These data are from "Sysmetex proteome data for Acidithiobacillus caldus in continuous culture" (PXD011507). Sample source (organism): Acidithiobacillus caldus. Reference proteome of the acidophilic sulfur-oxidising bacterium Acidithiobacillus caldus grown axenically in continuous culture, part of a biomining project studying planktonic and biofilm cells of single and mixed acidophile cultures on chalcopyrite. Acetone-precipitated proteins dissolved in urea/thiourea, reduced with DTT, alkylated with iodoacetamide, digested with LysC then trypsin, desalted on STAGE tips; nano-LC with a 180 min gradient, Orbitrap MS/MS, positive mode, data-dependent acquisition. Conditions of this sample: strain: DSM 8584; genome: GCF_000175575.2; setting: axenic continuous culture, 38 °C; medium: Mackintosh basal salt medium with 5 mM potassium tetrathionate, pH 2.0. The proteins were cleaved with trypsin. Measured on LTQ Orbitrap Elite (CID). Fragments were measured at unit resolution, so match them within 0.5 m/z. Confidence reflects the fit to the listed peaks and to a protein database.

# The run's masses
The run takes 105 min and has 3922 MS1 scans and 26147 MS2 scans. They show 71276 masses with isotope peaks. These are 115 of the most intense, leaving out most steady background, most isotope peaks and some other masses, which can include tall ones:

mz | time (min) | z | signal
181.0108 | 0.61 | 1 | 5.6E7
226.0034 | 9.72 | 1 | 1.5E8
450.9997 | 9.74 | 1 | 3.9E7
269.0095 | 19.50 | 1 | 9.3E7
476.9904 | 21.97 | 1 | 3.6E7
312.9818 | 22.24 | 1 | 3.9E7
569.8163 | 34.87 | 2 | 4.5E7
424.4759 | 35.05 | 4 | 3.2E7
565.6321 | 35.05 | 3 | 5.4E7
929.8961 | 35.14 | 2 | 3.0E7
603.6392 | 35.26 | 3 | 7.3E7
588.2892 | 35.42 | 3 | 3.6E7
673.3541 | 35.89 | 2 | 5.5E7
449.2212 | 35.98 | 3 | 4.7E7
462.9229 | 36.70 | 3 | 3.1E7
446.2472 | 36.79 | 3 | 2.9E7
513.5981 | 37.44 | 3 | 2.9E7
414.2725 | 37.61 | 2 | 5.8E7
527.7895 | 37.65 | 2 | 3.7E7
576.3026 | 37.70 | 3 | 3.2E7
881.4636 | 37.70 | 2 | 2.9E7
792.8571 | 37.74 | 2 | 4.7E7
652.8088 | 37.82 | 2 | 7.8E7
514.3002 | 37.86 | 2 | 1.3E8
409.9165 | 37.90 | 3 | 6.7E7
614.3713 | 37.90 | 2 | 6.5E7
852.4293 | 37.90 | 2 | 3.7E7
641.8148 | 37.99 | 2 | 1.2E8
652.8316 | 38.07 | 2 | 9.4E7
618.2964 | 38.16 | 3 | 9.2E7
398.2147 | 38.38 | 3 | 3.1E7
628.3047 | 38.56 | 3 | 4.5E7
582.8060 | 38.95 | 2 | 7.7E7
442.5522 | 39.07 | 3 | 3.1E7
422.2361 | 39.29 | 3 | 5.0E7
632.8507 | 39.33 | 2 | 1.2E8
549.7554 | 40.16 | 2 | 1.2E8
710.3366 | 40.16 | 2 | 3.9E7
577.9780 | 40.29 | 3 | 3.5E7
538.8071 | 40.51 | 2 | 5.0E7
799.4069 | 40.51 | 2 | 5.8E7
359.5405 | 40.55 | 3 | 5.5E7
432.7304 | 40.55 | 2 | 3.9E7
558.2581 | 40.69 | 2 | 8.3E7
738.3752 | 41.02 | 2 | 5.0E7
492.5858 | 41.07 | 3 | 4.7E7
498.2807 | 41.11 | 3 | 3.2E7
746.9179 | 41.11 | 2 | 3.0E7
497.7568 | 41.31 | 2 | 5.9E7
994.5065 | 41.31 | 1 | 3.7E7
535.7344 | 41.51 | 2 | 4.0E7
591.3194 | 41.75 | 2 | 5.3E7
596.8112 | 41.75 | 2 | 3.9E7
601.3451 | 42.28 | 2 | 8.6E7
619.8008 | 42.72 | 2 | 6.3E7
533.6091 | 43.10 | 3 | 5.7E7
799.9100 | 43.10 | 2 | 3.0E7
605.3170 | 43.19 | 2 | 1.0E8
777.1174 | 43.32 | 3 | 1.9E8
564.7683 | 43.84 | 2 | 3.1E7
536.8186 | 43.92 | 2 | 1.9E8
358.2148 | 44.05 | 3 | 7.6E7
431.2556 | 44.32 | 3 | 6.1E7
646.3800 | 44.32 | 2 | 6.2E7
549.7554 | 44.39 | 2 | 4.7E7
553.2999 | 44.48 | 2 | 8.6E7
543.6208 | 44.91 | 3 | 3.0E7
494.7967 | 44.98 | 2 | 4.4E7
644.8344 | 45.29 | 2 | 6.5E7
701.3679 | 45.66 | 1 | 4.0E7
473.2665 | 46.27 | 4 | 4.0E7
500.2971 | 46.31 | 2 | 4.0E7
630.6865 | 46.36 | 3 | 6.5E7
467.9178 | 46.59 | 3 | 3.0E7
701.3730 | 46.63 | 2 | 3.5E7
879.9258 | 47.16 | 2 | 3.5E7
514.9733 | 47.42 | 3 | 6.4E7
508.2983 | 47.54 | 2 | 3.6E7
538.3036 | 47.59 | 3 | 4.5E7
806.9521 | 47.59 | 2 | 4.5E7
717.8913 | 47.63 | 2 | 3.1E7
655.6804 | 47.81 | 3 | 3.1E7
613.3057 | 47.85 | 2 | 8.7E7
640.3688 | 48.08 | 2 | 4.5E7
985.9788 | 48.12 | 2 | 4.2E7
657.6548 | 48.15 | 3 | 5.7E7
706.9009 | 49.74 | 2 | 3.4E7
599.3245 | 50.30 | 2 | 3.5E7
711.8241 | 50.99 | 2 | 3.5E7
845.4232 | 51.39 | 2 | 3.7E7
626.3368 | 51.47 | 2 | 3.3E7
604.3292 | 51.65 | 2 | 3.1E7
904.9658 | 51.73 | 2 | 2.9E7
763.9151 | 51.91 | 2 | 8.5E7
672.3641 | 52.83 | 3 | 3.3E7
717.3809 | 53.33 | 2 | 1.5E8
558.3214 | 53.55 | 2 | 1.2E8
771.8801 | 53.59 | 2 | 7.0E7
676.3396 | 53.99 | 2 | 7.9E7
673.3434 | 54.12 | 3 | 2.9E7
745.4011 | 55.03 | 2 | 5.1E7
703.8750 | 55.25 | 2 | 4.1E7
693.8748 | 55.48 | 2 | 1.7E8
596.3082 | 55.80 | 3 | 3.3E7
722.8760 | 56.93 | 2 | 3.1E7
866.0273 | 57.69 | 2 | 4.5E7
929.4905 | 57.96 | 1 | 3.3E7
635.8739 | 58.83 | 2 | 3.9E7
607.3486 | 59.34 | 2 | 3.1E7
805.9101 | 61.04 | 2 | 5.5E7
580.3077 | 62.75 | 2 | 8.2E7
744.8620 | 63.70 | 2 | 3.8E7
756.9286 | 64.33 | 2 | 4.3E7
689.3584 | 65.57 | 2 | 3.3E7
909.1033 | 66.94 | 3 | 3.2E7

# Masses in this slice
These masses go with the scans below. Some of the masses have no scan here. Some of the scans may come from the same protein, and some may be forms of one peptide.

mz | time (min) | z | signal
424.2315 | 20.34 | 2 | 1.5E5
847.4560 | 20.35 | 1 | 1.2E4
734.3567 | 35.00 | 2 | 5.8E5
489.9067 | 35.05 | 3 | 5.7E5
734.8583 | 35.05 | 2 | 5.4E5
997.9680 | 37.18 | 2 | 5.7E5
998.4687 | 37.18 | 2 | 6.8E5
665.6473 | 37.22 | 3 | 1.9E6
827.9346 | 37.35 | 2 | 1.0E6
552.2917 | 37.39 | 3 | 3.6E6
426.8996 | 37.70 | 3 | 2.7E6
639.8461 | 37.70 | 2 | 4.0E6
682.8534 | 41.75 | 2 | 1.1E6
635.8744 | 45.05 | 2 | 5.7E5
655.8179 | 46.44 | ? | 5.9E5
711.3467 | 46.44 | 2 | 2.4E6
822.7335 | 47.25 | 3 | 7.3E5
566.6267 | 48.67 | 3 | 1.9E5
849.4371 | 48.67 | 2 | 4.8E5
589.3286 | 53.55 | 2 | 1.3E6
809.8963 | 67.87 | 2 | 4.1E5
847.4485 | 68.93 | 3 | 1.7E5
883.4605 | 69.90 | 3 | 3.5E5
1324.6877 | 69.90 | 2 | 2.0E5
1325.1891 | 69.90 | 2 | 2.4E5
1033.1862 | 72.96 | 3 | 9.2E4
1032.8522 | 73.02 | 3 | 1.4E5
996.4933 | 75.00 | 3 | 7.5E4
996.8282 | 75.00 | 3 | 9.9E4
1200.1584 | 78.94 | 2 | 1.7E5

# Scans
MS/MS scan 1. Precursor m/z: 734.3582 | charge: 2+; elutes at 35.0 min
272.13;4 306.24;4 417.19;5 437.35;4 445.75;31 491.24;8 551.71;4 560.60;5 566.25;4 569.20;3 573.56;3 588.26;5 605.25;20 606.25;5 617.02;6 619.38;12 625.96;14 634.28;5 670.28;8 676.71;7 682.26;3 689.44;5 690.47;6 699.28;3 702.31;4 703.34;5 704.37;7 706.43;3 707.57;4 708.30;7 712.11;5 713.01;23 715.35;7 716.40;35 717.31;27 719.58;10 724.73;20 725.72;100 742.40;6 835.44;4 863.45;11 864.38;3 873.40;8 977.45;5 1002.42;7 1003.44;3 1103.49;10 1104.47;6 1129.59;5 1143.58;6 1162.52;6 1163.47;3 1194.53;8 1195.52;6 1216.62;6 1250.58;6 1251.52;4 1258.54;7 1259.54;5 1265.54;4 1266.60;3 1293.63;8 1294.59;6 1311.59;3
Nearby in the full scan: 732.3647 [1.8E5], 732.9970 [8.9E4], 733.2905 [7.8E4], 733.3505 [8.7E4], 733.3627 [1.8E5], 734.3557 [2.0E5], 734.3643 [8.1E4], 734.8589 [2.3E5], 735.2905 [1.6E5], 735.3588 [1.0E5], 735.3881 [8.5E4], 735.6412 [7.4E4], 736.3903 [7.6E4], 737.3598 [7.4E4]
Candidate peptides:
1. SLFTERENGQMR | 90%
Interpreted peaks: 306.24 = y2 | 491.24 = y4 | 605.25 = y5 | 445.75 = y7 2+ | 634.28 = y10 2+ | 863.45 = b7 | 977.45 = b8 | 1162.52 = b10 | 1293.63 = b11 | 417.19 = y3-NH3 | 588.26 = y5-NH3 | 873.40 = y7-NH3 | 1002.42 = y8-NH3 | 1103.49 = y9-NH3 | 1250.58 = y10-NH3 | 716.40 = b6-H2O | 706.43 = a6 | 835.44 = a7 | 1265.54 = a11 | 725.72 = precursor-H2O 2+ | 606.25 = y5 isotope | 864.38 = b7 isotope | 1003.44 = y8-NH3 isotope | 1104.47 = y9-NH3 isotope | 1163.47 = b10 isotope | 1251.52 = y10-NH3 isotope | 1294.59 = b11 isotope

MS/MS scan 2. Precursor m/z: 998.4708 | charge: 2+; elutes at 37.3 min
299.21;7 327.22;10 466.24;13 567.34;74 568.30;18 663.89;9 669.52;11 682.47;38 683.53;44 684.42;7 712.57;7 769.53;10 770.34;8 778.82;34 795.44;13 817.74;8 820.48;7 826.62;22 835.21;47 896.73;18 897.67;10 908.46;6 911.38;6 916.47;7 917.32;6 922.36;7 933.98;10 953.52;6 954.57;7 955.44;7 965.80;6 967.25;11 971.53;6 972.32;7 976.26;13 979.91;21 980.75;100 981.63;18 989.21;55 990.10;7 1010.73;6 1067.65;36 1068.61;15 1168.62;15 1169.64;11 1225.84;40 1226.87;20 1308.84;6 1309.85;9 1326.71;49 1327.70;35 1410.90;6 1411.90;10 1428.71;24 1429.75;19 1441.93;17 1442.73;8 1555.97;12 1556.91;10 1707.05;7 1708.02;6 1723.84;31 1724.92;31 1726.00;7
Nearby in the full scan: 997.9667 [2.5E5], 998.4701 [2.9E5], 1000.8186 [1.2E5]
Candidate peptides:
1. YYINDTGTGNTLDTGHPR selected as M+1 | 99%
Source protein: Glycogen debranching enzyme GlgX (BAE27_09230, A0A1E7YMB0)
Interpreted peaks: 466.24 = y4 | 567.34 = y5 | 682.47 = y6 | 795.44 = y7 | 896.73 = y8 | 1010.73 = y9 | 1067.65 = y10 | 1168.62 = y11 | 1225.84 = y12 | 1326.71 = y13 | 663.89 = y13 2+ | 1441.93 = y14 | 1555.97 = y15 | 778.82 = y15 2+ | 835.21 = y16 2+ | 916.47 = y17 2+ | 327.22 = b2 | 669.52 = b5 | 1428.71 = b13 | 1723.84 = b16 | 1308.84 = y13-H2O | 712.57 = y14-H2O 2+ | 769.53 = y15-H2O 2+ | 911.38 = b8-NH3 | 299.21 = a2 | 989.21 = precursor-H2O 2+ | 568.30 = y5 isotope | 897.67 = y8 isotope | 1068.61 = y10 isotope | 1169.64 = y11 isotope | 1226.87 = y12 isotope | 1327.70 = y13 isotope | 1429.75 = b13 isotope | 1442.73 = y14 isotope | 1556.91 = y15 isotope | 1724.92 = b16 isotope

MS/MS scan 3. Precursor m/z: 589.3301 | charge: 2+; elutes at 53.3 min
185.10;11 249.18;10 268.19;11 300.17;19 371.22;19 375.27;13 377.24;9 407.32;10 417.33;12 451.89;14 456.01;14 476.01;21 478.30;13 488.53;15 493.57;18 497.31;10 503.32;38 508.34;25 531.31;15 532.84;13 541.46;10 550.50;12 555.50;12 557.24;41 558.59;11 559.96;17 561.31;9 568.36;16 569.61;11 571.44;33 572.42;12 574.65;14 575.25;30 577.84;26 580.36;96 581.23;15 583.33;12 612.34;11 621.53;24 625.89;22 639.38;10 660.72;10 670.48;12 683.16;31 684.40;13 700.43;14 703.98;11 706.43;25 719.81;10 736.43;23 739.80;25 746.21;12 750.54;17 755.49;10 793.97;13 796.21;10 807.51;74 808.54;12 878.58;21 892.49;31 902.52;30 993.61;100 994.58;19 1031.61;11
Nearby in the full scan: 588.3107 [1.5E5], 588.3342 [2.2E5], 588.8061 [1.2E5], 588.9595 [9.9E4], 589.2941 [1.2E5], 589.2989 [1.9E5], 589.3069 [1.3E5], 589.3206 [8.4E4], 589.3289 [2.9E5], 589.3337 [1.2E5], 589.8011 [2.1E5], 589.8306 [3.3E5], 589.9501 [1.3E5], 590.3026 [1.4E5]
Candidate peptides:
1. LADAGEITLFK | 99%
Source protein: Ribonucleoside-diphosphate reductase (BAE27_00350, A0A1E7YRN8)
Interpreted peaks: 407.32 = y3 | 508.34 = y4 | 621.53 = y5 | 750.54 = y6 | 807.51 = y7 | 878.58 = y8 | 993.61 = y9 | 497.31 = y9 2+ | 532.84 = y10 2+ | 185.10 = b2 | 300.17 = b3 | 371.22 = b4 | 557.24 = b6 | 670.48 = b7 | 1031.61 = b10 | 580.36 = precursor-H2O 2+ | 808.54 = y7 isotope | 994.58 = y9 isotope

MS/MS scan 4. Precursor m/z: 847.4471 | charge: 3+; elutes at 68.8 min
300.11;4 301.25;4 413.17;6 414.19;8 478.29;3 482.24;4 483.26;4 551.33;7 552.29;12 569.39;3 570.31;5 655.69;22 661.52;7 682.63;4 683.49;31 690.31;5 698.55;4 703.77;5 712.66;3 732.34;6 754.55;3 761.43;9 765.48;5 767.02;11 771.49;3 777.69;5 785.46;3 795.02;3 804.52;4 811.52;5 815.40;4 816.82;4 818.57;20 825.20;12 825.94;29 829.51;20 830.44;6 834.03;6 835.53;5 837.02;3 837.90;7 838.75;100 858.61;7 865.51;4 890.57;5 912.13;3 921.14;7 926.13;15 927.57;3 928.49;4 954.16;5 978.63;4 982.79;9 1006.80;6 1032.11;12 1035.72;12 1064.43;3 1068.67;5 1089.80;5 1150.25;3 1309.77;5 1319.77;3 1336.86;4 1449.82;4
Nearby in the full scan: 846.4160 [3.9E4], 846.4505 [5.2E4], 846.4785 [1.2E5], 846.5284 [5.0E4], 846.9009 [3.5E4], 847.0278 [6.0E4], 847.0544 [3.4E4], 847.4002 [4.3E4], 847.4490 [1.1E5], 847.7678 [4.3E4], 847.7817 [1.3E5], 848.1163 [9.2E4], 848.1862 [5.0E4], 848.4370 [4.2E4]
Candidate peptides:
1. AGLPGQGLRTEASADELLALVDTDK | 90%
Source protein: Ribonucleoside-diphosphate reductase (BAE27_00350, A0A1E7YRN8)
Interpreted peaks: 478.29 = y4 | 690.31 = y6 | 761.43 = y7 | 1150.25 = y22 2+ | 767.02 = y22 3+ | 1309.77 = b14 | 655.69 = b14 2+ | 834.03 = b17 2+ | 890.57 = b18 2+ | 926.13 = b19 2+ | 982.79 = b20 2+ | 1032.11 = b21 2+ | 1089.80 = b22 2+ | 825.20 = b17-H2O 2+

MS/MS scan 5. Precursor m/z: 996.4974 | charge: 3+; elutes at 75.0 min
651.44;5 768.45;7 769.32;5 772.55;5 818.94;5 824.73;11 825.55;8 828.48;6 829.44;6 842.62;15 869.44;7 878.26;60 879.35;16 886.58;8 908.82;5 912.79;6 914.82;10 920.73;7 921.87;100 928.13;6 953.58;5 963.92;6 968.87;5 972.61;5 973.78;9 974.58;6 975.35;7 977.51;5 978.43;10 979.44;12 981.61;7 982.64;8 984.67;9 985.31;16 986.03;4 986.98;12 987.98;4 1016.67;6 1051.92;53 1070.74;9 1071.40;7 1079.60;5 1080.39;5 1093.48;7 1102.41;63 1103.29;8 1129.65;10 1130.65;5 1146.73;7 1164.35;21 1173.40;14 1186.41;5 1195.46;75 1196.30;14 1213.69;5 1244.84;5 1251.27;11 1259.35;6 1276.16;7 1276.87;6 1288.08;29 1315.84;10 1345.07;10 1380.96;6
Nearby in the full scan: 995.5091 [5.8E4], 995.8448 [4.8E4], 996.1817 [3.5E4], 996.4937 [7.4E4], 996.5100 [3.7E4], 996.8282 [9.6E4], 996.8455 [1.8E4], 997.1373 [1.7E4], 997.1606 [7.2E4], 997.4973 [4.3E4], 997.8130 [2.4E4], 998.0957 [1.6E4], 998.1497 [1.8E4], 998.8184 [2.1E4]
Candidate peptides:
1. VEANGQWTLFSPNEVADLHDLTGQAFK | 99%
Source protein: Ribonucleoside-diphosphate reductase (BAE27_00350, A0A1E7YRN8)
Interpreted peaks: 651.44 = y6 | 1016.67 = y9 | 1129.65 = y10 | 1315.84 = y12 | 772.55 = y14 2+ | 829.44 = y15 2+ | 878.26 = y16 2+ | 921.87 = y17 2+ | 1051.92 = y19 2+ | 1102.41 = y20 2+ | 1195.46 = y21 2+ | 1259.35 = y22 2+ | 1288.08 = y23 2+ | 1345.07 = y24 2+ | 886.58 = b8 | 1146.73 = b10 | 981.61 = b9-H2O | 1130.65 = y10 isotope

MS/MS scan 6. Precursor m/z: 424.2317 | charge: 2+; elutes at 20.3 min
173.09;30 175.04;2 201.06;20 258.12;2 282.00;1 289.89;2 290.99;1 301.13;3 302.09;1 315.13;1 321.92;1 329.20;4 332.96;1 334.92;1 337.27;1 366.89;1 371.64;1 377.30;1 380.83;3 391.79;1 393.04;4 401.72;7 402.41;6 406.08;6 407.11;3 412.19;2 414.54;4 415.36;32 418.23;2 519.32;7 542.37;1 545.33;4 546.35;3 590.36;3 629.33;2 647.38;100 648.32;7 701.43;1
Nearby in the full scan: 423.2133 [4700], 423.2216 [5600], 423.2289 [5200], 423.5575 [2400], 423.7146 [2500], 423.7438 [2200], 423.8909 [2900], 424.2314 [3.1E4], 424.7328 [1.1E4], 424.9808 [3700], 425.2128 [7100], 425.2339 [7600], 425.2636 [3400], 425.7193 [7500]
Candidate peptides:
1. SLGATAAEK | 95%
Source protein: Ribonucleoside-diphosphate reductase (BAE27_00350, A0A1E7YRN8)
Interpreted peaks: 519.32 = y5 | 590.36 = y6 | 647.38 = y7 | 380.83 = y8 2+ | 201.06 = b2 | 412.19 = b5-H2O | 173.09 = a2 | 301.13 = a4 | 415.36 = precursor-H2O 2+ | 648.32 = y7 isotope

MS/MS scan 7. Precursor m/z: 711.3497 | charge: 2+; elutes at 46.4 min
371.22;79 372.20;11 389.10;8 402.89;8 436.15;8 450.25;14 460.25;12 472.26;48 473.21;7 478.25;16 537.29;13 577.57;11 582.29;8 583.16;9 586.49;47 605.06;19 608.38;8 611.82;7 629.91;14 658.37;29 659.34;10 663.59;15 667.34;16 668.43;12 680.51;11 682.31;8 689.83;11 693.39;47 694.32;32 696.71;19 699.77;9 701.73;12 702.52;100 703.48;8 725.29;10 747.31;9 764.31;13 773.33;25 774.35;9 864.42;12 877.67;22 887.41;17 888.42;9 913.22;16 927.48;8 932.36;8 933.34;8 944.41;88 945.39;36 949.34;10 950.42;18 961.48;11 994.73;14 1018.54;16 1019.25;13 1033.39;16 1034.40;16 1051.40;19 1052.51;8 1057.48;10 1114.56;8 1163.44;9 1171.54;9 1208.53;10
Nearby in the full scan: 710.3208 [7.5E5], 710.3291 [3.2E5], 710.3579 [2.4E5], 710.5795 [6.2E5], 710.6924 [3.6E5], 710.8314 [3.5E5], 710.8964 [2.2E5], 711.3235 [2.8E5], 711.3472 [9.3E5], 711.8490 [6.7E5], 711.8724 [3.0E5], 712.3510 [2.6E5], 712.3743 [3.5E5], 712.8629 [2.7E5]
Candidate peptides:
1. YSGGLGNDWTPVR | 99%
Source protein: Ribonucleoside-diphosphate reductase (BAE27_00350, A0A1E7YRN8)
Interpreted peaks: 371.22 = y3 | 472.26 = y4 | 658.37 = y5 | 773.33 = y6 | 887.41 = y7 | 944.41 = y8 | 1057.48 = y9 | 1114.56 = y10 | 1171.54 = y11 | 586.49 = y11 2+ | 629.91 = y12 2+ | 478.25 = b5 | 764.31 = b8 | 950.42 = b9 | 1051.40 = b10 | 460.25 = b5-H2O | 747.31 = b8-NH3 | 932.36 = b9-H2O | 933.34 = b9-NH3 | 1033.39 = b10-H2O | 450.25 = a5 | 702.52 = precursor-H2O 2+ | 372.20 = y3 isotope | 473.21 = y4 isotope | 659.34 = y5 isotope | 774.35 = y6 isotope | 888.42 = y7 isotope | 945.39 = y8 isotope | 1052.51 = b10 isotope

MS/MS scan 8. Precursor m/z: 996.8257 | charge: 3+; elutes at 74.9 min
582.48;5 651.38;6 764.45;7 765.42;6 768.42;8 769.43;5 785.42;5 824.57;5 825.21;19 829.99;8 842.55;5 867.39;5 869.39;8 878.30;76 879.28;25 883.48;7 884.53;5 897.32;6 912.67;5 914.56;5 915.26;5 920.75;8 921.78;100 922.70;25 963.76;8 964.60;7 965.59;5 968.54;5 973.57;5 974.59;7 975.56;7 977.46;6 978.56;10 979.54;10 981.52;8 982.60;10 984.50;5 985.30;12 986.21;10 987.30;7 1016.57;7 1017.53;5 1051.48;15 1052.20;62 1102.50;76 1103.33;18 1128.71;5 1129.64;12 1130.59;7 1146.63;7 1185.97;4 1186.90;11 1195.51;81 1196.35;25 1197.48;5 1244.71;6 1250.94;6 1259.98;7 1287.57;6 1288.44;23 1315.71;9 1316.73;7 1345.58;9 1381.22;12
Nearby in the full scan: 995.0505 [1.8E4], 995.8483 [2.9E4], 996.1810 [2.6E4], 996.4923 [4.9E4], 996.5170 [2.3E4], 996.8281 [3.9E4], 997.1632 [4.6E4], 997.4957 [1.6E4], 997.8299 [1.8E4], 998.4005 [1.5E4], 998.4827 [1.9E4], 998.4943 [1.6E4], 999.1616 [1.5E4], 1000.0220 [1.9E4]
Against scan 5, this peptide measures about 0.98 Da heavier. Recurring here: that scan's y9, y10, y12, y16 2+, y19 2+, y20 2+, y21 2+ and y23 2+.
Candidate peptides:
1. VEANGQWTLFSPN[+0.9840]EVADLHDLTGQAFK | 80%
2. VEANGQWTLFSPNEVADLHDLTGQAFK selected as M+1 | 10%
Deamidation and a 13C precursor both add about 1 Da.
Source protein: Ribonucleoside-diphosphate reductase (BAE27_00350, A0A1E7YRN8)
Interpreted peaks (first sequence): 651.38 = y6 | 764.45 = y7 | 1016.57 = y9 | 1129.64 = y10 | 1244.71 = y11 | 1315.71 = y12 | 829.99 = y15 2+ | 878.30 = y16 2+ | 1052.20 = y19 2+ | 1102.50 = y20 2+ | 1195.51 = y21 2+ | 1288.44 = y23 2+ | 1345.58 = y24 2+ | 785.42 = b7 | 1146.63 = b10 | 768.42 = b7-NH3 | 981.52 = b9-H2O | 982.60 = b9-NH3 | 869.39 = b8-NH3 or y16-H2O 2+ | 921.78 = y17 2+ or b17-H2O 2+ | 769.43 = b7-NH3 isotope | 1017.53 = y9 isotope | 1130.59 = y10 isotope | 1316.73 = y12 isotope

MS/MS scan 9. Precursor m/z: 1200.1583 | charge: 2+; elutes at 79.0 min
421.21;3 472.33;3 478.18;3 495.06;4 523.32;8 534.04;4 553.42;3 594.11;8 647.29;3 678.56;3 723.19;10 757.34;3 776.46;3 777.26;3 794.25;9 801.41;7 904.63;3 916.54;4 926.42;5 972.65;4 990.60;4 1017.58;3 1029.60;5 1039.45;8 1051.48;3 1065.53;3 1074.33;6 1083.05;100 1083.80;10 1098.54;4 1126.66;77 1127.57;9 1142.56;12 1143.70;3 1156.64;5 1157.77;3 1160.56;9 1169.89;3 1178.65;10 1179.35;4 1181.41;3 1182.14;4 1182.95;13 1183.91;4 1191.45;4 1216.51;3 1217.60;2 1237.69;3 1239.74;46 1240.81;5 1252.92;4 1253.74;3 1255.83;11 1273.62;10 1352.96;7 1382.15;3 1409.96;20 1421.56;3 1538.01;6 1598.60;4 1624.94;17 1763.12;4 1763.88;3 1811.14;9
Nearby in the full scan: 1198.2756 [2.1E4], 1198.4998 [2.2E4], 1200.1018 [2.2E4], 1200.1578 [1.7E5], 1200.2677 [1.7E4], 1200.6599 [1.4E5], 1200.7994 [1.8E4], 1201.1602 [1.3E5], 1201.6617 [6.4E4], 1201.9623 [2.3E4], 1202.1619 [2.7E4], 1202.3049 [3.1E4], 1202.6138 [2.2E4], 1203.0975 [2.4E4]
Candidate peptides:
1. SFPGSLWSQGILPLDSIELLAR | 99%
Source protein: Ribonucleoside-diphosphate reductase (BAE27_00350, A0A1E7YRN8)
Interpreted peaks: 472.33 = y4 | 801.41 = y7 | 916.54 = y8 | 1126.66 = y10 | 1239.74 = y11 | 1409.96 = y13 | 1538.01 = y14 | 1624.94 = y15 | 1811.14 = y16 | 1083.05 = y20 2+ | 1156.64 = y21 2+ | 990.60 = b9 | 1160.56 = b11 | 1273.62 = b12 | 757.34 = b7-H2O | 972.65 = b9-H2O | 1142.56 = b11-H2O | 1255.83 = b12-H2O | 1127.57 = y10 isotope | 1240.81 = y11 isotope

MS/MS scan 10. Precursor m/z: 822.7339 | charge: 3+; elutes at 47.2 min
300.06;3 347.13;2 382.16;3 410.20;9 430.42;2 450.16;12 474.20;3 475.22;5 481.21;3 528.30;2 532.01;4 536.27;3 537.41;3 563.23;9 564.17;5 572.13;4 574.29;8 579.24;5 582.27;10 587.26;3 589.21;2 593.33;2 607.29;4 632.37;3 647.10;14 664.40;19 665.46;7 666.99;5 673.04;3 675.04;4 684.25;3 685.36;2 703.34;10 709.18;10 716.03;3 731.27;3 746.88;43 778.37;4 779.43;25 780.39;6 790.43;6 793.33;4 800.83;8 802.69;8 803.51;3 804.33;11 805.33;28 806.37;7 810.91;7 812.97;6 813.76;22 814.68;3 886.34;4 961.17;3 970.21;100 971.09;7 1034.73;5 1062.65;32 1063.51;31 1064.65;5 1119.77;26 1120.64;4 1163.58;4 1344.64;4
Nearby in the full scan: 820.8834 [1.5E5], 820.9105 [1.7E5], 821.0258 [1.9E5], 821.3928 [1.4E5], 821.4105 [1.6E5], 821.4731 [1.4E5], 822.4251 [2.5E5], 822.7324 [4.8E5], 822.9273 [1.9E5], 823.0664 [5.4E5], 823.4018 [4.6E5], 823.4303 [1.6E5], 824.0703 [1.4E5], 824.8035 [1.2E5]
Candidate peptides:
1. EVLGEPATHAEMAQRYPEYFK | 90%
Source protein: Ribonucleoside-diphosphate reductase (BAE27_00350, A0A1E7YRN8)
Interpreted peaks: 666.99 = y10 2+ | 731.27 = y11 2+ | 970.21 = y16 2+ | 647.10 = y16 3+ | 1034.73 = y17 2+ | 1062.65 = y18 2+ | 709.18 = y18 3+ | 1119.77 = y19 2+ | 746.88 = y19 3+ | 528.30 = b5 | 810.91 = b15 2+ | 607.29 = b6-H2O | 779.43 = b8-H2O | 703.34 = y18-H2O 3+ or y18-NH3 3+ | 780.39 = b8-H2O isotope

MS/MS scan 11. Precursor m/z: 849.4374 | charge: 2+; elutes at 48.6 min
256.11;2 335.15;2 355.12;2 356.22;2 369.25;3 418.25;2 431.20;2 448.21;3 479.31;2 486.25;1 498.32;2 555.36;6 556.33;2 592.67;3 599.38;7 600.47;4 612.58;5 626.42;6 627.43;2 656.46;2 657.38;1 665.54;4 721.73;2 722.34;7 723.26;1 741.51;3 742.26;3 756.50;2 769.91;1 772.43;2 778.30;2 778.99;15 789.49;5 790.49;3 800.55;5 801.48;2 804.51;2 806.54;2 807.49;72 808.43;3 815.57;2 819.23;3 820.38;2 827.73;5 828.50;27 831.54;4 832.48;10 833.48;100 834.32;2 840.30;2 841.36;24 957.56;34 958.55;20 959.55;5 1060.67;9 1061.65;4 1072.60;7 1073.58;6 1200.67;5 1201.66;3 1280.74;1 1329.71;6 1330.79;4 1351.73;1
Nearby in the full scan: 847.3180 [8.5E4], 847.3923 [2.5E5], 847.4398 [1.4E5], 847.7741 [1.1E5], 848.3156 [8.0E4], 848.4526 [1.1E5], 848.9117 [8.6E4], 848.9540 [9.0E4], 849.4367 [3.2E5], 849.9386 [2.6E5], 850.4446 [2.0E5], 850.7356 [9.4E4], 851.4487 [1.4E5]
Candidate peptides:
1. [+43.0058]-VLIEQDPAYAHATAR | 85%
Source protein: Ribonucleoside-diphosphate reductase (BAE27_00350, A0A1E7YRN8)
Interpreted peaks: 418.25 = y4 | 555.36 = y5 | 789.49 = y7 | 957.56 = y9 | 479.31 = y9 2+ | 1200.67 = y11 | 1329.71 = y12 | 665.54 = y12 2+ | 369.25 = b3 | 498.32 = b4 | 741.51 = b6 | 1280.74 = b11 | 1351.73 = b12 | 772.43 = y7-NH3 | 841.36 = precursor-NH3 2+ | 556.33 = y5 isotope | 790.49 = y7 isotope | 958.55 = y9 isotope | 1201.66 = y11 isotope | 1330.79 = y12 isotope

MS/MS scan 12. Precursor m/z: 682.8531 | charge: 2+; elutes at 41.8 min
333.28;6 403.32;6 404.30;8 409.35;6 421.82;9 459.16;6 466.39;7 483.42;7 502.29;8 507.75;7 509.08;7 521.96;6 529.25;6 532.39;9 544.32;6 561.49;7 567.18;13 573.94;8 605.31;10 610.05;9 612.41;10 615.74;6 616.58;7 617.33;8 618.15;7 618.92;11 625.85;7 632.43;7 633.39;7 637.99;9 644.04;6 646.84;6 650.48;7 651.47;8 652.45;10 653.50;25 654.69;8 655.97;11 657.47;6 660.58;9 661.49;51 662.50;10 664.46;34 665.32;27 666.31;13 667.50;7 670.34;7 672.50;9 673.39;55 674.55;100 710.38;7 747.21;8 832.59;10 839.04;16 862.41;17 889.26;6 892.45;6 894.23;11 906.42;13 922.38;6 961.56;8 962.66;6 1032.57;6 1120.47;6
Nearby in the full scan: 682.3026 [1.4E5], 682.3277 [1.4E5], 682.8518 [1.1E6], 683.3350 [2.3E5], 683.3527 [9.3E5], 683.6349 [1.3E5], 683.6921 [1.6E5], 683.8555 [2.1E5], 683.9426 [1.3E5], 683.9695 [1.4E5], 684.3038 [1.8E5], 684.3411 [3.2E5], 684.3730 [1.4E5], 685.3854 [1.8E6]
Candidate peptides:
1. AFLAVDGGTGAASAR selected as M+1 | 99%
Source protein: Ribonucleoside-diphosphate reductase (BAE27_00350, A0A1E7YRN8)
Interpreted peaks: 333.28 = y3 | 404.30 = y4 | 532.39 = y6 | 862.41 = y10 | 961.56 = y11 | 1032.57 = y12 | 403.32 = b4 | 502.29 = b5 | 617.33 = b6 | 674.55 = b7 | 832.59 = b9 | 672.50 = y8-H2O | 673.39 = precursor-H2O 2+ | 962.66 = y11 isotope

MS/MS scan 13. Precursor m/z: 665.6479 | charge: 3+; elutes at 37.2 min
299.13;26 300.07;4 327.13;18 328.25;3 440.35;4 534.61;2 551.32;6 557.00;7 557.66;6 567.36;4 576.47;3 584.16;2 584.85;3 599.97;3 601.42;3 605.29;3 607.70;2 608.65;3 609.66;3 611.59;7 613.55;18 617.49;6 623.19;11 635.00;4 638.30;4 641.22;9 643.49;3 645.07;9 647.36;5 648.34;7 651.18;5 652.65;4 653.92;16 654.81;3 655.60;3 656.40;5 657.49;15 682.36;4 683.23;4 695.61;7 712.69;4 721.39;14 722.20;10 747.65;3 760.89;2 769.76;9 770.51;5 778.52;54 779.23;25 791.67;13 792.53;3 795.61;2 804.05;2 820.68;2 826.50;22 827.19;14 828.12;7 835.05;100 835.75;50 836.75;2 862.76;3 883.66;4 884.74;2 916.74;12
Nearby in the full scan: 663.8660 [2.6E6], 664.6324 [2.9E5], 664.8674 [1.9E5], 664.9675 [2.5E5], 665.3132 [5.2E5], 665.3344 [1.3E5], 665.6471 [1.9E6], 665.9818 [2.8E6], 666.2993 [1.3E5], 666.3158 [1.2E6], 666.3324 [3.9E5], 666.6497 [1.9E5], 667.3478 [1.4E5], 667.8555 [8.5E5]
Candidate peptides:
1. YYINDTGTGNTLDTGHPR | 99%
Source protein: Glycogen debranching enzyme GlgX (BAE27_09230, A0A1E7YMB0)
Interpreted peaks: 567.36 = y5 | 682.36 = y6 | 613.55 = y12 2+ | 721.39 = y14 2+ | 778.52 = y15 2+ | 835.05 = y16 2+ | 916.74 = y17 2+ | 327.13 = b2 | 440.35 = b3 | 827.19 = b7 | 657.49 = b12 2+ | 299.13 = a2 | 641.22 = a5 | 828.12 = b7 isotope

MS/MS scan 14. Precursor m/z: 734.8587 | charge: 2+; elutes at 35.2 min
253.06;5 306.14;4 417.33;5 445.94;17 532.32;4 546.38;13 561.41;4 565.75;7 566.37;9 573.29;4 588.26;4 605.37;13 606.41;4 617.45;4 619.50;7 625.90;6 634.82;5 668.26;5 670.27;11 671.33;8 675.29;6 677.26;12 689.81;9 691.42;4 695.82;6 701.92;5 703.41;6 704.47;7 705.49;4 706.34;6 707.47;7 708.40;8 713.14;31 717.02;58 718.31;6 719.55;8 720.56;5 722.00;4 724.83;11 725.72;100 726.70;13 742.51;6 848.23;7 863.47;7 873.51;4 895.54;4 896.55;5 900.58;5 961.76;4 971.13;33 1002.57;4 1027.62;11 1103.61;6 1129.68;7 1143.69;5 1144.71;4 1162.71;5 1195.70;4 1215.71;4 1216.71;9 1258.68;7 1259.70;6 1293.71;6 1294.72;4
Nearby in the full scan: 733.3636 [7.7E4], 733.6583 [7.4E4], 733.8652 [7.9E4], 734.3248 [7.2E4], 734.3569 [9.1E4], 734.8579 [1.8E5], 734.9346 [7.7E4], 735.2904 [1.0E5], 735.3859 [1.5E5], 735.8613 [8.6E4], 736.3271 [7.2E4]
Candidate peptides:
1. HADGSEQPLDLER selected as M+2 | 35%
2. SLFTERENGQMR selected as M+1 | 10%
The fragments do not clearly separate these candidates.
Source protein: Ribonucleoside-diphosphate reductase (BAE27_00350, A0A1E7YRN8), if the peptide is right
Interpreted peaks (first sequence): 417.33 = y3 | 532.32 = y4 | 742.51 = y6 | 1143.69 = y10 | 1258.68 = y11 | 306.14 = b3-H2O | 707.47 = b7-H2O | 708.40 = b7-NH3 | 724.83 = precursor-H2O 2+ | 725.72 = precursor-NH3 2+ | 1144.71 = y10 isotope | 1259.70 = y11 isotope

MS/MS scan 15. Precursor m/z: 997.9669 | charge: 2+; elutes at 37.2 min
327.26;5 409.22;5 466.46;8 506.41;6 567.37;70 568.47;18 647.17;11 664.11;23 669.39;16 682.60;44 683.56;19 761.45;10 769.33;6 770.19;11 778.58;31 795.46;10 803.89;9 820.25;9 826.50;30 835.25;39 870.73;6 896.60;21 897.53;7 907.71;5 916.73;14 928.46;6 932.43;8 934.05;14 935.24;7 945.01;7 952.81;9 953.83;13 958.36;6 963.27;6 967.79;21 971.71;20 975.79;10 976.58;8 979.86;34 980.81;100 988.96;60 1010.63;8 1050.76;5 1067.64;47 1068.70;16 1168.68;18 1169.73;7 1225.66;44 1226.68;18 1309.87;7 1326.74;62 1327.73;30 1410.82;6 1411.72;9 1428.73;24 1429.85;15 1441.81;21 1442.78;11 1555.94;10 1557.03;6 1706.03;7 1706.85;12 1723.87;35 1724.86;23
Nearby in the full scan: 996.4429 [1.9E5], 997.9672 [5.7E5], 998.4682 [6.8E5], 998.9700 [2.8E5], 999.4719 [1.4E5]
The same neutral mass as scan 13, in a different charge state and at about the same time. Recurring here: that scan's b2, y5, y6, y15 2+, y16 2+ and y17 2+.
Candidate peptides:
1. YYINDTGTGNTLDTGHPR | 99%
Source protein: Glycogen debranching enzyme GlgX (BAE27_09230, A0A1E7YMB0)
Interpreted peaks: 409.22 = y3 | 466.46 = y4 | 567.37 = y5 | 682.60 = y6 | 795.46 = y7 | 896.60 = y8 | 1010.63 = y9 | 1067.64 = y10 | 1168.68 = y11 | 1225.66 = y12 | 1326.74 = y13 | 664.11 = y13 2+ | 1441.81 = y14 | 1555.94 = y15 | 778.58 = y15 2+ | 835.25 = y16 2+ | 916.73 = y17 2+ | 327.26 = b2 | 669.39 = b5 | 928.46 = b8 | 1428.73 = b13 | 1723.87 = b16 | 907.71 = y17-H2O 2+ | 1410.82 = b13-H2O | 1411.72 = b13-NH3 | 1706.03 = b16-H2O | 1706.85 = b16-NH3 | 988.96 = precursor-H2O 2+ | 568.47 = y5 isotope | 683.56 = y6 isotope | 897.53 = y8 isotope | 1068.70 = y10 isotope | 1169.73 = y11 isotope | 1226.68 = y12 isotope | 1327.73 = y13 isotope | 1429.85 = b13 isotope | 1442.78 = y14 isotope | 1557.03 = y15 isotope | 1724.86 = b16 isotope

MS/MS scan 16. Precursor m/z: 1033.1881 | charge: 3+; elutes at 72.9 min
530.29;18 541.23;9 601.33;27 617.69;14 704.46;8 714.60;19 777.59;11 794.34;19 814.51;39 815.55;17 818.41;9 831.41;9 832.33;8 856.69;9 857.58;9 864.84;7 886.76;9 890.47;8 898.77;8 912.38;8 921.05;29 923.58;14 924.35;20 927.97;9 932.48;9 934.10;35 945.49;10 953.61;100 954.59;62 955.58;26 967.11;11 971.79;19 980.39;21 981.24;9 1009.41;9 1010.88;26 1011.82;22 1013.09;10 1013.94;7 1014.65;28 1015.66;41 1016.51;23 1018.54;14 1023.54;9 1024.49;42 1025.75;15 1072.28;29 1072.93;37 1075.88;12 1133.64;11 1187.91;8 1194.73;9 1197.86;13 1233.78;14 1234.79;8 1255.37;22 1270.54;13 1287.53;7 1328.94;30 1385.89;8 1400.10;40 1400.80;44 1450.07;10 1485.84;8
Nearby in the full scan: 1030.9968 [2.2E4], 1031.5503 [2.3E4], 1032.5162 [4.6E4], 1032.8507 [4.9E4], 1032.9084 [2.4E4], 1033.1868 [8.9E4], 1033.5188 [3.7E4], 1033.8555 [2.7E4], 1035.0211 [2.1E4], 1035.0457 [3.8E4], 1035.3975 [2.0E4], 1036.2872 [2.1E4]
Candidate peptides:
1. IALPEYSNEVWHGYIEGLAPGQLYGYR selected as M+2 | 40%
2. IALPEYSN[+0.9840]EVWHGYIEGLAPGQLYGYR selected as M+1 | 20%
Deamidation and a 13C precursor both add about 1 Da.
Source protein: Glycogen debranching enzyme GlgX (BAE27_09230, A0A1E7YMB0), if the peptide is right
Interpreted peaks (first sequence): 953.61 = y8 | 1024.49 = y9 | 1194.73 = y11 | 1400.10 = y24 2+ | 980.39 = b17 2+ | 1072.28 = b19 2+ | 541.23 = y4-NH3 | 954.59 = y8 isotope

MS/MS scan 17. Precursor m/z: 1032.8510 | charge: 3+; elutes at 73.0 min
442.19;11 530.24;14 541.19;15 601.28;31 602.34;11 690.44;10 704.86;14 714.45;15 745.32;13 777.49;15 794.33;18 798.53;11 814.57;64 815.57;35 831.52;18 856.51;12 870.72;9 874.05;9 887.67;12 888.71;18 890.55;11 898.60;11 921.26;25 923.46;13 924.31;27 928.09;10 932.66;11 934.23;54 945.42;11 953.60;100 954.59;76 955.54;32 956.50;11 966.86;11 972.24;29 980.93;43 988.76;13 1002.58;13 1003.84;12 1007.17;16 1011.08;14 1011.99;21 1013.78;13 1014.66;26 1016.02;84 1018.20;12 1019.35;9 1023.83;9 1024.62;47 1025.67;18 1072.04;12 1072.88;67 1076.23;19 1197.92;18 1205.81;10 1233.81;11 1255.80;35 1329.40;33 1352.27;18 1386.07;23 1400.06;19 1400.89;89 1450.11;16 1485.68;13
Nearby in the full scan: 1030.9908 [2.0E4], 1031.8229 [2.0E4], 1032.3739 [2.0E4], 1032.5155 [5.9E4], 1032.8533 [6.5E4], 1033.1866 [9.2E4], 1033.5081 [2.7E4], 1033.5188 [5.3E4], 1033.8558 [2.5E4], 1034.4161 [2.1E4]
Candidate peptides:
1. IALPEYSN[+0.9840]EVWHGYIEGLAPGQLYGYR | 30%
2. IALPEYSNEVWHGYIEGLAPGQLYGYR selected as M+1 | 15%
Deamidation and a 13C precursor both add about 1 Da.
Source protein: Glycogen debranching enzyme GlgX (BAE27_09230, A0A1E7YMB0), if the peptide is right
Interpreted peaks (first sequence): 856.51 = y7 | 953.60 = y8 | 1024.62 = y9 | 1205.81 = y21 2+ | 1400.06 = y24 2+ | 934.23 = y24 3+ | 887.67 = b15 2+ | 980.93 = b17 2+ | 1072.88 = b19 2+ | 541.19 = y4-NH3 | 954.59 = y8 isotope | 1025.67 = y9 isotope

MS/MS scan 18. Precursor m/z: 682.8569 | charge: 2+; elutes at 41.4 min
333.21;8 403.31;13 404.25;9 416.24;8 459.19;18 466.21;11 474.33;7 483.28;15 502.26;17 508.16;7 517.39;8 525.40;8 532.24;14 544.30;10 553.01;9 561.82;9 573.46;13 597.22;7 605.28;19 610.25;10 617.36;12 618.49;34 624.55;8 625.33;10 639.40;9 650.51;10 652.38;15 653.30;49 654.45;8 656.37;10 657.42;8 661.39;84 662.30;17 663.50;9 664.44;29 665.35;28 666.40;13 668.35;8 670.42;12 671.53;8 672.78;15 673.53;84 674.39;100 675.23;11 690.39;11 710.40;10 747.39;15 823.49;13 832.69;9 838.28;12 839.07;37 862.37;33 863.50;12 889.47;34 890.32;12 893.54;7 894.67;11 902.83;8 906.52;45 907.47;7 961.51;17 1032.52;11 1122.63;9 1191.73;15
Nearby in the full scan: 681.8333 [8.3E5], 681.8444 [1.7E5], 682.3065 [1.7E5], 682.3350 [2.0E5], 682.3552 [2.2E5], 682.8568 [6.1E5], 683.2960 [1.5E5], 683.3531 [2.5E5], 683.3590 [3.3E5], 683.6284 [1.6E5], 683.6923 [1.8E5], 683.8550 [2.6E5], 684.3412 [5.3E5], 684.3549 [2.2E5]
Candidate peptides:
1. AFLAVDGGTGAASAR selected as M+1 | 99%
Source protein: Ribonucleoside-diphosphate reductase (BAE27_00350, A0A1E7YRN8)
Interpreted peaks: 333.21 = y3 | 404.25 = y4 | 532.24 = y6 | 690.39 = y8 | 747.39 = y9 | 862.37 = y10 | 961.51 = y11 | 1032.52 = y12 | 573.46 = y13 2+ | 403.31 = b4 | 502.26 = b5 | 617.36 = b6 | 674.39 = b7 | 889.47 = b10 | 656.37 = b7-H2O | 474.33 = a5 | 673.53 = precursor-H2O 2+ | 675.23 = b7 isotope | 863.50 = y10 isotope | 890.32 = b10 isotope

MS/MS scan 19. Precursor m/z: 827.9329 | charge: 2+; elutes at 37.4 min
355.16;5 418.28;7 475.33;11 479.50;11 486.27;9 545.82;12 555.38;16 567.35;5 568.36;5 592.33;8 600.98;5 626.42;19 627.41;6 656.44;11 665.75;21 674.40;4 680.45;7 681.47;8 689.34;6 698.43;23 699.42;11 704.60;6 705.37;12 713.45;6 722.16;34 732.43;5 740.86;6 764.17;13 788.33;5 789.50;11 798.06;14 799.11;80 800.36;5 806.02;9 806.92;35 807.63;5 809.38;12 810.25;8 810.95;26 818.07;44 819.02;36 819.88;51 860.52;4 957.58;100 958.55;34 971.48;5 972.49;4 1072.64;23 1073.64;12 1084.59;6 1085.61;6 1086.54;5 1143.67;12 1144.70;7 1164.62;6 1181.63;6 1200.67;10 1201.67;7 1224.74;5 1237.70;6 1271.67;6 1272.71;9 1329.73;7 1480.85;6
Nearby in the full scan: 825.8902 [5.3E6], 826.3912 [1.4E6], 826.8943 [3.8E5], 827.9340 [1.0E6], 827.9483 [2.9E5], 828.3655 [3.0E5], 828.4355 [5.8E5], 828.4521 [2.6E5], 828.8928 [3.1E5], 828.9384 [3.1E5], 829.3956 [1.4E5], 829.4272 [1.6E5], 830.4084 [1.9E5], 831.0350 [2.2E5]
Against scan 11, this peptide measures about 43.01 Da lighter. Recurring here: scan 11's y4, y5, y7, y9, y9 2+, y11 and y12. Moved by the same mass: scan 11's b6 to 698.43, b11 to 1237.70.
Candidate peptides:
1. VLIEQDPAYAHATAR | 99%
Source protein: Ribonucleoside-diphosphate reductase (BAE27_00350, A0A1E7YRN8)
Interpreted peaks: 418.28 = y4 | 555.38 = y5 | 626.42 = y6 | 789.50 = y7 | 860.52 = y8 | 957.58 = y9 | 479.50 = y9 2+ | 1072.64 = y10 | 1200.67 = y11 | 600.98 = y11 2+ | 1329.73 = y12 | 722.16 = y13 2+ | 698.43 = b6 | 1237.70 = b11 | 705.37 = b13 2+ | 1480.85 = b14 | 656.44 = y12-H2O 2+ | 680.45 = b6-H2O | 681.47 = b6-NH3 | 819.88 = precursor-NH3 2+ | 627.41 = y6 isotope | 699.42 = b6 isotope | 958.55 = y9 isotope | 1073.64 = y10 isotope | 1201.67 = y11 isotope

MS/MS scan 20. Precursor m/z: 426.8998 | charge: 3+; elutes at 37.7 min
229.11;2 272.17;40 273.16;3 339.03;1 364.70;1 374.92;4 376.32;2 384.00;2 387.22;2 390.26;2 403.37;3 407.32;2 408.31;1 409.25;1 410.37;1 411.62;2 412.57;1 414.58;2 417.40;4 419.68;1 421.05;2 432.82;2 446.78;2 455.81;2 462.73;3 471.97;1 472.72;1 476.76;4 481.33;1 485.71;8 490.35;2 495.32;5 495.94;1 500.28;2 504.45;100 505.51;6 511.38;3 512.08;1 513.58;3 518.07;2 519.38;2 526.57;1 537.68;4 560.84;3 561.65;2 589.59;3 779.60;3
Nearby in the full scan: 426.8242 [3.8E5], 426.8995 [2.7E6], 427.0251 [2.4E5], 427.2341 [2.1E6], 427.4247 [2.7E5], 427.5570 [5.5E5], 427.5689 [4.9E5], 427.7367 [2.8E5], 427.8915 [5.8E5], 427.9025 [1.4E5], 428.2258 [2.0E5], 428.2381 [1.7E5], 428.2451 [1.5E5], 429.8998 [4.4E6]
Candidate peptides:
1. TGIQHELLDPR | 99%
Source protein: Ribonucleoside-diphosphate reductase (BAE27_00350, A0A1E7YRN8)
Interpreted peaks: 387.22 = y3 | 560.84 = y9 2+ | 390.26 = b7 2+ | 446.78 = b8 2+ | 272.17 = y2 or b3 | 504.45 = y8 2+ or b9 2+

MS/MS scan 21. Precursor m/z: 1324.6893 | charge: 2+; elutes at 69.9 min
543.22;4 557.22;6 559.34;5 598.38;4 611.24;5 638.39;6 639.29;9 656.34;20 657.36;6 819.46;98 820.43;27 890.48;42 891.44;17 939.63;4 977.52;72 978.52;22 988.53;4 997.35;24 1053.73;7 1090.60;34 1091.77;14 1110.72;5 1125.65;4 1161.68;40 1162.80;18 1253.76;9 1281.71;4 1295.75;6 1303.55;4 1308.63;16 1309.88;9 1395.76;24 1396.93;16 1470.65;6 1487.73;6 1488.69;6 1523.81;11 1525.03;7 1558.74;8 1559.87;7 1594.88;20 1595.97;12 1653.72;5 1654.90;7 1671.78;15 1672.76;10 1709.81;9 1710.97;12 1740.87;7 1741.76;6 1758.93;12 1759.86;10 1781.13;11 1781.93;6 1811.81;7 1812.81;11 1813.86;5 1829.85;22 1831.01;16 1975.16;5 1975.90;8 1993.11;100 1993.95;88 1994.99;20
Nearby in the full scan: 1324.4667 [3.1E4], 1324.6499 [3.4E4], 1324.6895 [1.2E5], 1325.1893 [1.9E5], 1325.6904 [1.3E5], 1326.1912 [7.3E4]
Candidate peptides:
1. LVDTNIPDADAQSFALSAPYLVTAR | 99%
Source protein: Glycogen debranching enzyme GlgX (BAE27_09230, A0A1E7YMB0)
Interpreted peaks: 559.34 = y5 | 819.46 = y7 | 890.48 = y8 | 977.52 = y9 | 1090.60 = y10 | 1161.68 = y11 | 1308.63 = y12 | 1395.76 = y13 | 1523.81 = y14 | 1594.88 = y15 | 1709.81 = y16 | 1993.11 = y19 | 997.35 = y19 2+ | 1053.73 = y20 2+ | 1110.72 = y21 2+ | 543.22 = b5 | 656.34 = b6 | 1125.65 = b11 | 1487.73 = b14 | 1558.74 = b15 | 1671.78 = b16 | 1758.93 = b17 | 1829.85 = b18 | 1975.90 = y19-NH3 | 638.39 = b6-H2O | 639.29 = b6-NH3 | 1470.65 = b14-NH3 | 1653.72 = b16-H2O | 1654.90 = b16-NH3 | 1740.87 = b17-H2O | 1811.81 = b18-H2O | 1812.81 = b18-NH3 | 657.36 = b6 isotope | 820.43 = y7 isotope | 891.44 = y8 isotope | 978.52 = y9 isotope | 1091.77 = y10 isotope | 1162.80 = y11 isotope | 1396.93 = y13 isotope | 1488.69 = b14 isotope | 1559.87 = b15 isotope | 1595.97 = y15 isotope | 1672.76 = b16 isotope | 1710.97 = y16 isotope | 1759.86 = b17 isotope | 1813.86 = b18-NH3 isotope | 1831.01 = b18 isotope | 1993.95 = y19 isotope

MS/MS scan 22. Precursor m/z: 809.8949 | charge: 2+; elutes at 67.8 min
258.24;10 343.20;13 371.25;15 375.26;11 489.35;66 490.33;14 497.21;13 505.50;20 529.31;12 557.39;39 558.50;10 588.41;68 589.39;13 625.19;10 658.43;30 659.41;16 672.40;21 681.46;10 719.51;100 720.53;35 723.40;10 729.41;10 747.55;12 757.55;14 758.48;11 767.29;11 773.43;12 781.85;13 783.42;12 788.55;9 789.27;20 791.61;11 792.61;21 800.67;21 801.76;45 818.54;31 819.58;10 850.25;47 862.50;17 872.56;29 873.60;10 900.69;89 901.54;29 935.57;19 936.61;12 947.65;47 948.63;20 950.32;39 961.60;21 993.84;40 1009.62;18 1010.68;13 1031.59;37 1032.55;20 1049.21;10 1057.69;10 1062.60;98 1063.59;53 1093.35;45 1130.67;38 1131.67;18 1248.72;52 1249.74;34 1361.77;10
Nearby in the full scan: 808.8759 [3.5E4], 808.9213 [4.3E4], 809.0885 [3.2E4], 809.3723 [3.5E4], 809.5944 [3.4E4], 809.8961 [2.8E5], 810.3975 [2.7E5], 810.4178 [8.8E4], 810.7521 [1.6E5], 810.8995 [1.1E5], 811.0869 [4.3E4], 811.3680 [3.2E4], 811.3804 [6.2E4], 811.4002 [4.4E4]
Candidate peptides:
1. AADLWDEVMVNDLK | 99%
Source protein: Ribonucleoside-diphosphate reductase (BAE27_00350, A0A1E7YRN8)
Interpreted peaks: 375.26 = y3 | 489.35 = y4 | 588.41 = y5 | 719.51 = y6 | 818.54 = y7 | 947.65 = y8 | 1062.60 = y9 | 1248.72 = y10 | 625.19 = y10 2+ | 1361.77 = y11 | 681.46 = y11 2+ | 258.24 = b3 | 371.25 = b4 | 557.39 = b5 | 672.40 = b6 | 1031.59 = b9 | 1130.67 = b10 | 783.42 = b7-H2O | 529.31 = a5 | 773.43 = a7 | 872.56 = a8 | 490.33 = y4 isotope | 558.50 = b5 isotope | 589.39 = y5 isotope | 720.53 = y6 isotope | 819.58 = y7 isotope | 948.63 = y8 isotope | 1032.55 = b9 isotope | 1063.59 = y9 isotope | 1131.67 = b10 isotope | 1249.74 = y10 isotope

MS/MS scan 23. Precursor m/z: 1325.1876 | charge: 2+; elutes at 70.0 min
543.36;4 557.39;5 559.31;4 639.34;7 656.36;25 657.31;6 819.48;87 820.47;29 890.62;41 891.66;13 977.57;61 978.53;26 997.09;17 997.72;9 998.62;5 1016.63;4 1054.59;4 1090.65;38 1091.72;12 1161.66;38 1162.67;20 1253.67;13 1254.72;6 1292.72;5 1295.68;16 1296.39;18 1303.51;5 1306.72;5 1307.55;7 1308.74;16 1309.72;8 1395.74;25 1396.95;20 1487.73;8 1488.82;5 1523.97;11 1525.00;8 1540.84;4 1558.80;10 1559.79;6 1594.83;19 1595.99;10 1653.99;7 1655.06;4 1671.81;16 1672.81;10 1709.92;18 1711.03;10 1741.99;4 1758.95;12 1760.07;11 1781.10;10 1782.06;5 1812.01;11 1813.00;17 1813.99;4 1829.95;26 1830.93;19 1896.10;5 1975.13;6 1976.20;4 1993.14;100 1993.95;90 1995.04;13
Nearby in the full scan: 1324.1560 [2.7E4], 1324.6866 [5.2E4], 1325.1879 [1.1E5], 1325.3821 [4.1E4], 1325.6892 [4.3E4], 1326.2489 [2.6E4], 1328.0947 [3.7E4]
Candidate peptides:
1. LVDTNIPDADAQSFALSAPYLVTAR selected as M+1 | 99%
Source protein: Glycogen debranching enzyme GlgX (BAE27_09230, A0A1E7YMB0)
Interpreted peaks: 559.31 = y5 | 819.48 = y7 | 890.62 = y8 | 977.57 = y9 | 1090.65 = y10 | 1161.66 = y11 | 1308.74 = y12 | 1395.74 = y13 | 1523.97 = y14 | 1594.83 = y15 | 1709.92 = y16 | 1781.10 = y17 | 1896.10 = y18 | 1993.14 = y19 | 997.09 = y19 2+ | 543.36 = b5 | 656.36 = b6 | 1054.59 = b10 | 1253.67 = b12 | 1487.73 = b14 | 1558.80 = b15 | 1671.81 = b16 | 1758.95 = b17 | 1829.95 = b18 | 1975.13 = y19-H2O | 639.34 = b6-NH3 | 1540.84 = b15-H2O | 1741.99 = b17-NH3 | 1812.01 = b18-H2O | 657.31 = b6 isotope | 820.47 = y7 isotope | 891.66 = y8 isotope | 978.53 = y9 isotope | 1091.72 = y10 isotope | 1162.67 = y11 isotope | 1254.72 = b12 isotope | 1309.72 = y12 isotope | 1488.82 = b14 isotope | 1525.00 = y14 isotope | 1559.79 = b15 isotope | 1595.99 = y15 isotope | 1672.81 = b16 isotope | 1711.03 = y16 isotope | 1760.07 = b17 isotope | 1782.06 = y17 isotope | 1830.93 = b18 isotope | 1976.20 = y19-H2O isotope | 1993.95 = y19 isotope

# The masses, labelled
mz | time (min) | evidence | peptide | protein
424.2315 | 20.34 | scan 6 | SLGATAAEK | Ribonucleoside-diphosphate reductase (A0A1E7YRN8)
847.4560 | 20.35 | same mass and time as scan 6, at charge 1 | SLGATAAEK | Ribonucleoside-diphosphate reductase (A0A1E7YRN8)
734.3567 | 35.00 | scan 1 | SLFTERENGQMR | -
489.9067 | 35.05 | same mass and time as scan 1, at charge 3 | SLFTERENGQMR | -
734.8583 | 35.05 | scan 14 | HADGSEQPLDLER selected as M+2 (only a guess) | Ribonucleoside-diphosphate reductase (A0A1E7YRN8), if the peptide is right
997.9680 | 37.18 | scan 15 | YYINDTGTGNTLDTGHPR | Glycogen debranching enzyme GlgX (A0A1E7YMB0)
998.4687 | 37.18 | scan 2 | YYINDTGTGNTLDTGHPR selected as M+1 | Glycogen debranching enzyme GlgX (A0A1E7YMB0)
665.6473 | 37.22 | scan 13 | YYINDTGTGNTLDTGHPR | Glycogen debranching enzyme GlgX (A0A1E7YMB0)
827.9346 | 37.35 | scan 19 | VLIEQDPAYAHATAR | Ribonucleoside-diphosphate reductase (A0A1E7YRN8)
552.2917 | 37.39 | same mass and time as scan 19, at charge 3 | VLIEQDPAYAHATAR | Ribonucleoside-diphosphate reductase (A0A1E7YRN8)
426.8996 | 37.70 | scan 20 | TGIQHELLDPR | Ribonucleoside-diphosphate reductase (A0A1E7YRN8)
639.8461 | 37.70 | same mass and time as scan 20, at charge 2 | TGIQHELLDPR | Ribonucleoside-diphosphate reductase (A0A1E7YRN8)
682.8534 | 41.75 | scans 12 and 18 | AFLAVDGGTGAASAR selected as M+1 | Ribonucleoside-diphosphate reductase (A0A1E7YRN8)
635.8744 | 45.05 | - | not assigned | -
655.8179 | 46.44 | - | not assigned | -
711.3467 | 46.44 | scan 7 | YSGGLGNDWTPVR | Ribonucleoside-diphosphate reductase (A0A1E7YRN8)
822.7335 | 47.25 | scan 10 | EVLGEPATHAEMAQRYPEYFK | Ribonucleoside-diphosphate reductase (A0A1E7YRN8)
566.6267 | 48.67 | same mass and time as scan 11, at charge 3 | [+43.0058]-VLIEQDPAYAHATAR | Ribonucleoside-diphosphate reductase (A0A1E7YRN8)
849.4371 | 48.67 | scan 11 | [+43.0058]-VLIEQDPAYAHATAR | Ribonucleoside-diphosphate reductase (A0A1E7YRN8)
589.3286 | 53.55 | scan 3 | LADAGEITLFK | Ribonucleoside-diphosphate reductase (A0A1E7YRN8)
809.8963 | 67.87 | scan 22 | AADLWDEVMVNDLK | Ribonucleoside-diphosphate reductase (A0A1E7YRN8)
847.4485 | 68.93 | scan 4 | AGLPGQGLRTEASADELLALVDTDK | Ribonucleoside-diphosphate reductase (A0A1E7YRN8)
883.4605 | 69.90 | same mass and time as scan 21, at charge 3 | LVDTNIPDADAQSFALSAPYLVTAR | Glycogen debranching enzyme GlgX (A0A1E7YMB0)
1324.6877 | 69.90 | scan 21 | LVDTNIPDADAQSFALSAPYLVTAR | Glycogen debranching enzyme GlgX (A0A1E7YMB0)
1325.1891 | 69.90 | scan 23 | LVDTNIPDADAQSFALSAPYLVTAR selected as M+1 | Glycogen debranching enzyme GlgX (A0A1E7YMB0)
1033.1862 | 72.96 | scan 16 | IALPEYSNEVWHGYIEGLAPGQLYGYR selected as M+2 (only a guess) | Glycogen debranching enzyme GlgX (A0A1E7YMB0), if the peptide is right
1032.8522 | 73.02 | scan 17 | IALPEYSN[+0.9840]EVWHGYIEGLAPGQLYGYR (only a guess) | Glycogen debranching enzyme GlgX (A0A1E7YMB0), if the peptide is right
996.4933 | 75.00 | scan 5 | VEANGQWTLFSPNEVADLHDLTGQAFK | Ribonucleoside-diphosphate reductase (A0A1E7YRN8)
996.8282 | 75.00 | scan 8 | VEANGQWTLFSPN[+0.9840]EVADLHDLTGQAFK (uncertain) | Ribonucleoside-diphosphate reductase (A0A1E7YRN8)
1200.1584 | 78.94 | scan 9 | SFPGSLWSQGILPLDSIELLAR | Ribonucleoside-diphosphate reductase (A0A1E7YRN8)

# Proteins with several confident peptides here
- Scans 2, 13, 15, 21 and 23: 2 peptides of Glycogen debranching enzyme GlgX (BAE27_09230, A0A1E7YMB0). These scans cover residues 305-322 and 668-692 of its 702 residues. Scans 16 and 17 may belong here too.
- Scans 3, 4, 5, 6, 7, 8, 9, 10, 11, 12, 18, 19, 20 and 22: 11 peptides of Ribonucleoside-diphosphate reductase (BAE27_00350, A0A1E7YRN8). These scans cover residues 46-60, 200-214, 223-243, 248-258, 382-394, 479-505, 514-524, 599-623, 713-734, 815-828 and 908-916 of its 945 residues. Scan 14 may belong here too.